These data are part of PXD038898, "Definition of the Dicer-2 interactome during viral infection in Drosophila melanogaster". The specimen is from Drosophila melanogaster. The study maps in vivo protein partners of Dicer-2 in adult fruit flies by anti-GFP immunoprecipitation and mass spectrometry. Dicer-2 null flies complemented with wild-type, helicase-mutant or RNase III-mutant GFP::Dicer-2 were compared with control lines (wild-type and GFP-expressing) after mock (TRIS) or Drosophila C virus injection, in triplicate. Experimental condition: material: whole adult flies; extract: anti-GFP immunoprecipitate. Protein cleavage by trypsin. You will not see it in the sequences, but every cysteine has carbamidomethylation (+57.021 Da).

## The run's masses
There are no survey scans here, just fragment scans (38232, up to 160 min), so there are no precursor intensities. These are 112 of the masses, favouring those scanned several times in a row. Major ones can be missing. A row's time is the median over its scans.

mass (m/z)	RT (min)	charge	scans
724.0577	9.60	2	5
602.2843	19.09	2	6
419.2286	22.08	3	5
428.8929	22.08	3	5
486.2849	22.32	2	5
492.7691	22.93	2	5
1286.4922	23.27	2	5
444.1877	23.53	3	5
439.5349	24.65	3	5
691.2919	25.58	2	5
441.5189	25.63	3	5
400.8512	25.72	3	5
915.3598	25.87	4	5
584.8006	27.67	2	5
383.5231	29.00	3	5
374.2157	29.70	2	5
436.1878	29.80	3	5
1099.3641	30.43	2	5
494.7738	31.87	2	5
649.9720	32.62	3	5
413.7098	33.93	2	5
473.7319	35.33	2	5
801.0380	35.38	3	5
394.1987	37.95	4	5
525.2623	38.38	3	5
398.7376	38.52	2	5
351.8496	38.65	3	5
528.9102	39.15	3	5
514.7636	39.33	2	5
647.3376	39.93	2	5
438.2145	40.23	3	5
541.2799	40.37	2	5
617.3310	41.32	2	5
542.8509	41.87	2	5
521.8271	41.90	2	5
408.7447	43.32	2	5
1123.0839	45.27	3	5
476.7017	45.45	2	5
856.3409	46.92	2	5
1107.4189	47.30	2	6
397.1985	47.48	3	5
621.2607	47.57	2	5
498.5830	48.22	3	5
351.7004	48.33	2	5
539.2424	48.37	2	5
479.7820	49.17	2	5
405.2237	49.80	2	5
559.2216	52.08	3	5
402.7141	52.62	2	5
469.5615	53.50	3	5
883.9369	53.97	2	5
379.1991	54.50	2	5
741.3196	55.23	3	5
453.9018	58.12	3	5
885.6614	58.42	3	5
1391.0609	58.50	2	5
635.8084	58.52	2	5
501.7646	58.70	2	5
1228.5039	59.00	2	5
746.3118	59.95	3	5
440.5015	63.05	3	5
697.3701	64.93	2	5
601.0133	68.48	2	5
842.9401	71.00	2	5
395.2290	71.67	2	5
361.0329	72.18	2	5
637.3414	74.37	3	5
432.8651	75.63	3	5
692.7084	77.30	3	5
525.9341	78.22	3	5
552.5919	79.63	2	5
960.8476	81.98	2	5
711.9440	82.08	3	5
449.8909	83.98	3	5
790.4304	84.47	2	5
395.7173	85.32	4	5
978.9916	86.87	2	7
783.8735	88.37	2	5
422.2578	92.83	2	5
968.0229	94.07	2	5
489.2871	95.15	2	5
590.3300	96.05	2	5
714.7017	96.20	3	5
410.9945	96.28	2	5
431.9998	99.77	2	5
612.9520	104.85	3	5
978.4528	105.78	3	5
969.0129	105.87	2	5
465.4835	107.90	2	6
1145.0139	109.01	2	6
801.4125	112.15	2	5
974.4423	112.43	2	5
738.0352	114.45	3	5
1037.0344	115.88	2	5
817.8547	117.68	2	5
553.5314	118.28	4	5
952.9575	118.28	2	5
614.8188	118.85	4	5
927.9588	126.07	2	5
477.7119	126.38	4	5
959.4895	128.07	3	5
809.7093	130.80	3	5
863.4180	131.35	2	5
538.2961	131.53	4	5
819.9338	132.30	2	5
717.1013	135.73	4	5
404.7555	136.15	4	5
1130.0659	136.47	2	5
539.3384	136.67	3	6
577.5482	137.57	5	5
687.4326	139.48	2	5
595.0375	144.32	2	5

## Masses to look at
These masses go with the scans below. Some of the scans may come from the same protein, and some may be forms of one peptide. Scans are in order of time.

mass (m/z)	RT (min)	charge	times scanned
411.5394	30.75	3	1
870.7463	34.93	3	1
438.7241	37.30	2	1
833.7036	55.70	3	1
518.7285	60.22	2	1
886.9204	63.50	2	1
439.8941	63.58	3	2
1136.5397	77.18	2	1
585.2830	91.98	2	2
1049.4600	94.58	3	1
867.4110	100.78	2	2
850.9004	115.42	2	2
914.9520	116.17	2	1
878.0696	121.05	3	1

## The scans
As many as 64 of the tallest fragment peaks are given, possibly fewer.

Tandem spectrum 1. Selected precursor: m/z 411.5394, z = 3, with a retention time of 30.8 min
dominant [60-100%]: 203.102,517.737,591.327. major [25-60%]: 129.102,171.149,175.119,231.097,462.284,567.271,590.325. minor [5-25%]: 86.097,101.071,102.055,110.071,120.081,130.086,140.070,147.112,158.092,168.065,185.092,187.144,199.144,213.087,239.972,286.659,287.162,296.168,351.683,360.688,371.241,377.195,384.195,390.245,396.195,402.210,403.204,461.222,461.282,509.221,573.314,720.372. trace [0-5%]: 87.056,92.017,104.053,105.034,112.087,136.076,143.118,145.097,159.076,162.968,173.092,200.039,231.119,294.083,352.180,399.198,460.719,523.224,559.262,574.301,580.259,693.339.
Leading candidate: VVNEREEAMR, probability 0.99
Peak annotations:
mz,ion
175.119,y1
377.195,y3
396.195,y6^2
460.719,y7^2
517.737,y8^2
567.271,y9^2
199.144,b2
158.092,y1-17
509.221,y8-17^2
171.149,a2
87.056,imm. N
102.055,imm. E
104.053,imm. M
112.087,imm. R-17
461.222,y7^2 iso1

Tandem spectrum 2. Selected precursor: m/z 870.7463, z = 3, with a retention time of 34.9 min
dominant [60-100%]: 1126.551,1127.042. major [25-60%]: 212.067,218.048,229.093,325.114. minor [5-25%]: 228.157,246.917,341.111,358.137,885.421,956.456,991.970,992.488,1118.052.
Leading candidate: NNEPATAAAGQNQANQNANKGQNQR as its M+1 isotope, probability 0.60 / other, probability 0.40
Peak annotations:
mz,ion
885.421,y16^2
956.456,y18^2
991.970,y19^2
1126.551,y22^2
229.093,b2
358.137,b3
1118.052,y22-17^2
212.067,b2-17
341.111,b3-17

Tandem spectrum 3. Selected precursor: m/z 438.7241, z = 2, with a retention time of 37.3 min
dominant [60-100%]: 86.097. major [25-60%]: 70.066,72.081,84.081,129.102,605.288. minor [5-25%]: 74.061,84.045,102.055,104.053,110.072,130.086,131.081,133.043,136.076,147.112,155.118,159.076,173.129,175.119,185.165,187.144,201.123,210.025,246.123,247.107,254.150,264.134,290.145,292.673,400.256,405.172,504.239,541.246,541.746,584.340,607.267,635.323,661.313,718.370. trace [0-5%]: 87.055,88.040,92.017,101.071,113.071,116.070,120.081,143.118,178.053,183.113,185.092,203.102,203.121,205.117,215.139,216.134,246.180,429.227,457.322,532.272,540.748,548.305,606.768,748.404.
Leading candidate: ASITVDDR, probability 0.99
Peak annotations:
mz,ion
175.119,y1
290.145,y2
405.172,y3
504.239,y4
605.288,y5
718.370,y6
159.076,b2
254.150,b3-18
131.081,a2
72.081,imm. V
74.061,imm. T
86.097,imm. L/I
88.040,imm. D

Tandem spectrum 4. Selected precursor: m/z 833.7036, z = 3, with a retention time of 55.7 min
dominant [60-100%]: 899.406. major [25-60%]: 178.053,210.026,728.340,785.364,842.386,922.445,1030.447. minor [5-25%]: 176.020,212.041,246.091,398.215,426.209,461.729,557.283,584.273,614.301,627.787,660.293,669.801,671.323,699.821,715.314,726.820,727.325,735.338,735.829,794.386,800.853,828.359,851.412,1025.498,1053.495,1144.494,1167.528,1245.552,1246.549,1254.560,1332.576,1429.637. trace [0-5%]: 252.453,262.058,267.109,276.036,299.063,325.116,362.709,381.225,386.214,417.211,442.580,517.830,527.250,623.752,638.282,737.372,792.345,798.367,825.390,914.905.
Leading candidate: SGPRPGGGAGGAMNSTNMGGGGGGGGGGGPR, probability 0.99
Peak annotations:
mz,ion
386.214,y4
557.283,y7
614.301,y8
671.323,y9
728.340,y10
785.364,y11
842.386,y12
899.406,y13
1030.447,y14
1144.494,y15
1245.552,y16
1332.576,y17
398.215,b4
737.372,b9
794.386,b10
851.412,b11
426.209,b11^2
922.445,b12
461.729,b12^2
1053.495,b13
527.250,b13^2
1167.528,b14
584.273,b14^2
1254.560,b15
627.787,b15^2
735.338,b17^2
800.853,b18^2
914.905,b22^2
417.211,b11-18^2
669.801,b16-17^2
726.820,b17-17^2
792.345,b18-17^2
1025.498,a13
246.091,int MN
727.325,b17-17^2 iso1
1246.549,y16 iso1

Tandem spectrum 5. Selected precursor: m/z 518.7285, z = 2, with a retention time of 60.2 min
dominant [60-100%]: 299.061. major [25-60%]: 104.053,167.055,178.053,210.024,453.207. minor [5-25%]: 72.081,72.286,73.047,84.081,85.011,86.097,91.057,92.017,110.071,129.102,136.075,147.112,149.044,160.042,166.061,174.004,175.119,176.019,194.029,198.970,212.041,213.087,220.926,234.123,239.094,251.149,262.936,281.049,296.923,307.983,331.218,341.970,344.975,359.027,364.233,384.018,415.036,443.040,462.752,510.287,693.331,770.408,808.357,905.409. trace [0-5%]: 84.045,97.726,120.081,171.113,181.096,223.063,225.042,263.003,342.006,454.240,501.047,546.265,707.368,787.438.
Leading candidate: MPDFNQER, probability 0.99
Peak annotations:
mz,ion
175.119,y1
546.265,y4
693.331,y5
808.357,y6
905.409,y7
453.207,y7^2
84.045,imm. E-18
104.053,imm. M
120.081,imm. F

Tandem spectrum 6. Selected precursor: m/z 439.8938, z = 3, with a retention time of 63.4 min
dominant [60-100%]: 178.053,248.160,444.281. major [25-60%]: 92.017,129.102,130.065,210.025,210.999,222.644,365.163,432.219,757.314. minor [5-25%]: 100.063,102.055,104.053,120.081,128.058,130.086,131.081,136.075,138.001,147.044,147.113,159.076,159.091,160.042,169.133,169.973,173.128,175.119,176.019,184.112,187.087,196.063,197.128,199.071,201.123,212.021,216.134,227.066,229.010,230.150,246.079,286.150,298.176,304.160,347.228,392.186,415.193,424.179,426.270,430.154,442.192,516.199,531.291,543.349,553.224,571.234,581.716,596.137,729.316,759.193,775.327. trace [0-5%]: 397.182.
Leading candidate: EDSKEWVPVTK, probability 0.99
Peak annotations:
mz,ion
147.113,y1
248.160,y2
347.228,y3
444.281,y4
222.644,y4^2
543.349,y5
775.327,b6
129.102,y1-18
130.086,y1-17
230.150,y2-18
426.270,y4-18
227.066,b2-18
442.192,b4-18
571.234,b5-18
757.314,b6-18
102.055,a1
298.176,int PVT
415.193,int EWV
159.091,imm. W

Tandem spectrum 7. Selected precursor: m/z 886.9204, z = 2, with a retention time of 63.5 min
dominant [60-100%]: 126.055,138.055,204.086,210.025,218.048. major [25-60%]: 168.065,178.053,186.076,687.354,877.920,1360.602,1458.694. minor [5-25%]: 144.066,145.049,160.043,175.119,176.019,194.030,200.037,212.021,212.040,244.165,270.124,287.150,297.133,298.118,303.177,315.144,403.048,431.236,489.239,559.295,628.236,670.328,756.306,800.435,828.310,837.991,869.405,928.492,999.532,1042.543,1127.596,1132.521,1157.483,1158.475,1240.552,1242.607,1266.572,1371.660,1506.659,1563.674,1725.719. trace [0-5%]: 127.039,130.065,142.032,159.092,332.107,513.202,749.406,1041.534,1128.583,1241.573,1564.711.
Leading candidate: QWSEDQAQIQQQQR, probability 0.99
Peak annotations:
mz,ion
175.119,y1
303.177,y2
431.236,y3
559.295,y4
687.354,y5
800.435,y6
928.492,y7
999.532,y8
1127.596,y9
1242.607,y10
1371.660,y11
1458.694,y12
315.144,b2
670.328,y5-17
297.133,b2-18
298.118,b2-17
628.236,b5-18
828.310,b7-17
287.150,a2
877.920,p-18^2
332.107,int SED
159.092,imm. W

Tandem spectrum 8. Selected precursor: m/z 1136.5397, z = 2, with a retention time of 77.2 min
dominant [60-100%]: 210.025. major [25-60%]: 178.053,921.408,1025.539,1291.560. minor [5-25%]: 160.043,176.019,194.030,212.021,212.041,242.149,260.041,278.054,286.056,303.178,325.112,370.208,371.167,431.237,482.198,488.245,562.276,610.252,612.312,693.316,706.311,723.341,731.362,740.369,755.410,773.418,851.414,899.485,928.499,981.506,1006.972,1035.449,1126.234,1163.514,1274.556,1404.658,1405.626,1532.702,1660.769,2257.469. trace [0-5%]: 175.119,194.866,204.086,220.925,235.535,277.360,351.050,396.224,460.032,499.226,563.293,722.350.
Leading candidate: IQQNQQQIQQNPMMMQQR, probability 0.99
Peak annotations:
mz,ion
175.119,y1
303.178,y2
431.237,y3
562.276,y4
693.316,y5
921.408,y7
1035.449,y8
1163.514,y9
1291.560,y10
1404.658,y11
1532.702,y12
1660.769,y13
242.149,b2
370.208,b3
612.312,b5
740.369,b6
981.506,b8
1274.556,y10-17
722.350,b6-18
723.341,b6-17
851.414,b7-17
371.167,int QQN
499.226,int QQNQ

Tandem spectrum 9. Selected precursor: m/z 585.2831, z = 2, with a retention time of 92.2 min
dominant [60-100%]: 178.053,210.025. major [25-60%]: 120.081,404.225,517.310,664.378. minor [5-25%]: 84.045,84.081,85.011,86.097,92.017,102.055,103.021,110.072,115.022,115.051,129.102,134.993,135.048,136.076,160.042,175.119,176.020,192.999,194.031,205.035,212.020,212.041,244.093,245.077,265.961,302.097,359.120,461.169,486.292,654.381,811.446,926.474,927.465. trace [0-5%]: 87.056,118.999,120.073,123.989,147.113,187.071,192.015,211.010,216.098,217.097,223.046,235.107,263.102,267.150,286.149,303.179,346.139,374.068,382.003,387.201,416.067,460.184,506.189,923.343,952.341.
Leading candidate: GGEDFFITQR, probability 0.99
Peak annotations:
mz,ion
175.119,y1
303.179,y2
404.225,y3
517.310,y4
664.378,y5
811.446,y6
926.474,y7
115.051,b2
244.093,b3
359.120,b4
506.189,b5
286.149,y2-17
387.201,y3-17
87.056,a2
216.098,a3
302.097,int GED
84.045,imm. E-18
86.097,imm. L/I
102.055,imm. E
120.081,imm. F

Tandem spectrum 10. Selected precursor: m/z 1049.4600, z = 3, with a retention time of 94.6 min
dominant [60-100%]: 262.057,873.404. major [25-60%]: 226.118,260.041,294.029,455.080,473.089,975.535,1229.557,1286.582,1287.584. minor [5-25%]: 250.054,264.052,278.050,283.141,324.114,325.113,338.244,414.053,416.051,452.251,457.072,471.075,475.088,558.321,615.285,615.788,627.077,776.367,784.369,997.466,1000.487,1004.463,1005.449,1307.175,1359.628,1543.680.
Leading candidate: EVEDEDNKAEDDLVGEAGPQMPENEGTAR as its M+2 isotope, probability 0.60 / other, probability 0.40
Peak annotations:
mz,ion
776.367,y7
873.404,y8
1004.463,y9
1229.557,y11
615.285,y11^2
1286.582,y12
1543.680,y15
226.118,int AGP
283.141,int GPQ
615.788,y11^2 iso1
1287.584,y12 iso1

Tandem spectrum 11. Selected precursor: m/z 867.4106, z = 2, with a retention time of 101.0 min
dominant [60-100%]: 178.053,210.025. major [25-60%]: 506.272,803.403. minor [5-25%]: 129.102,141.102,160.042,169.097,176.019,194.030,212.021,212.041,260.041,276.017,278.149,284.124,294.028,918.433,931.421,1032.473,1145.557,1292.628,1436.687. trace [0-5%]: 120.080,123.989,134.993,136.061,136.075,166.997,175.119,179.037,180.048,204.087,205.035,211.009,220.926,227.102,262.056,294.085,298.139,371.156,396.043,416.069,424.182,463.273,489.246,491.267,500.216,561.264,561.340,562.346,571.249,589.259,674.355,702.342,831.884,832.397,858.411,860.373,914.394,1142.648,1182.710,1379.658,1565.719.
Leading candidate: APEGSFINDPAEPSFR, probability 0.99
Peak annotations:
mz,ion
175.119,y1
506.272,y4
803.403,y7
918.433,y8
1032.473,y9
1145.557,y10
1292.628,y11
1379.658,y12
1436.687,y13
1565.719,y14
831.884,y15^2
169.097,b2
298.139,b3
589.259,b6
702.342,b7
931.421,b9
489.246,y4-17
424.182,b5-18
571.249,b6-18
914.394,b9-17
141.102,a2
561.264,a6
674.355,a7
858.411,p-18^2
284.124,int PEG
371.156,int PEGS
120.080,imm. F

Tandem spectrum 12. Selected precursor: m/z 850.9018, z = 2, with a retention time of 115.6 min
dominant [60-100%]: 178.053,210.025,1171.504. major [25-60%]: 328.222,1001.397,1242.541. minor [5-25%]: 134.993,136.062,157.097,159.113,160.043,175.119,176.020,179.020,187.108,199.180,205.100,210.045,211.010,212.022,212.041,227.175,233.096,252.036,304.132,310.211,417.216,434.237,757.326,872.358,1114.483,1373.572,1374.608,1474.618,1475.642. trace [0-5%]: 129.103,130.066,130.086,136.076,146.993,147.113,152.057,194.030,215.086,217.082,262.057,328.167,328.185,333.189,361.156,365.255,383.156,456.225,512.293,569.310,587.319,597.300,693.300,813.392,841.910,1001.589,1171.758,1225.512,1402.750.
Leading candidate: LLTMAGIEDCYTSAR, probability 0.99
Peak annotations:
mz,ion
175.119,y1
333.189,y3
434.237,y4
597.300,y5
757.326,y6
872.358,y7
1001.397,y8
1114.483,y9
1171.504,y10
1242.541,y11
1373.572,y12
1474.618,y13
227.175,b2
328.222,b3
587.319,b6
417.216,y4-17
1225.512,y11-17
310.211,b3-18
512.293,b5-18
569.310,b6-18
199.180,a2
841.910,p-18^2
205.100,int TM-28
215.086,int TM-18
233.096,int TM
304.132,int TMA
361.156,int TMAG
136.076,imm. Y

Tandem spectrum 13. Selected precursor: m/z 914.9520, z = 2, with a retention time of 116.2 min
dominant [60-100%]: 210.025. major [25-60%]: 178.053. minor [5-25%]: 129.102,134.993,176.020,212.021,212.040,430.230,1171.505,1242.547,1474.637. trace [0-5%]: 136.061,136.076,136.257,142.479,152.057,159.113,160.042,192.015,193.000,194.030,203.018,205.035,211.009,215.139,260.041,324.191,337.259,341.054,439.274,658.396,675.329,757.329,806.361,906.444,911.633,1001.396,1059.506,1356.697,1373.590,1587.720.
Relative to scan 12, this peptide measures about 128.10 Da heavier. Recurring here: that scan's y6, y8, y10, y11, y12 and y13.
Leading candidate: KLLTMAGIEDCYTSAR, probability 0.90
Peak annotations:
mz,ion
757.329,y6
1001.396,y8
1171.505,y10
1242.547,y11
1373.590,y12
1474.637,y13
1587.720,y14
658.396,b6
337.259,b3-18
906.444,p-17^2
136.076,imm. Y

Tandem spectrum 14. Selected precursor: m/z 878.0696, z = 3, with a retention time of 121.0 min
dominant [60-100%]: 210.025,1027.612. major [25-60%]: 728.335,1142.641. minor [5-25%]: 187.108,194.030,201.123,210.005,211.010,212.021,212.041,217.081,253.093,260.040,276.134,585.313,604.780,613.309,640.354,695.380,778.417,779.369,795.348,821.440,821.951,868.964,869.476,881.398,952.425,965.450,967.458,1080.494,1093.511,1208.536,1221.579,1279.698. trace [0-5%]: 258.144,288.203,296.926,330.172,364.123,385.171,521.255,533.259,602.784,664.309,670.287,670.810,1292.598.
Leading candidate: IQHDQQMAQQMAQQGLMMTEQR as its M+1 isotope, probability 0.99
Peak annotations:
mz,ion
533.259,y4
664.309,y5
795.348,y6
965.450,y8
1093.511,y9
1221.579,y10
1292.598,y11
881.398,b7
952.425,b8
1080.494,b9
1208.536,b10
604.780,b10^2
670.287,b11^2
602.784,y10-17^2

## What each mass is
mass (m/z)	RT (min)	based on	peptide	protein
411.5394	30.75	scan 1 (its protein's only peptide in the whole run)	VVNEREEAMR	LD23187p (Q95TU2) (rests on one peptide)
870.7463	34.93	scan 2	NNEPATAAAGQNQANQNANKGQNQR as its M+1 isotope (uncertain)	nonA, if the peptide is right
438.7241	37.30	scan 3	ASITVDDR	nonA
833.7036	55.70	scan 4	SGPRPGGGAGGAMNSTNMGGGGGGGGGGGPR	nonA
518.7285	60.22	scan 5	MPDFNQER	nonA
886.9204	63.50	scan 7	QWSEDQAQIQQQQR	dec
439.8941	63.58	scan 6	EDSKEWVPVTK	RpS2
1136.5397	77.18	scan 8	IQQNQQQIQQNPMMMQQR	dec
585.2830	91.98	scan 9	GGEDFFITQR	nonA
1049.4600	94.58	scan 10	EVEDEDNKAEDDLVGEAGPQMPENEGTAR as its M+2 isotope (uncertain)	dec, if the peptide is right
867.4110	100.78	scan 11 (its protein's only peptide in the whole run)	APEGSFINDPAEPSFR	Nkap (rests on one peptide)
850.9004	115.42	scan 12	LLTMAGIEDCYTSAR	RpS2
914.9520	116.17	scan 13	KLLTMAGIEDCYTSAR	RpS2
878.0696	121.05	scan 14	IQHDQQMAQQMAQQGLMMTEQR as its M+1 isotope	dec

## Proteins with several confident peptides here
- Scans 3, 4, 5 and 9: 4 peptides of Protein no-on-transient A (nonA, Q04047). These scans cover residues 236-276, 405-412 and 473-480 of its 700 residues. Scan 2 may belong here too.
- Scans 6, 12 and 13: 3 peptides of Small ribosomal subunit protein uS5 (RpS2, P31009). These scans cover residues 38-48 and 195-210 of its 267 residues.
- Scans 7, 8 and 14: 3 peptides of Defective chorion protein, FC125 isoform (dec, P18169). These scans cover residues 510-527, 640-661 and 771-784 of its 1208 residues. Scan 10 may belong here too.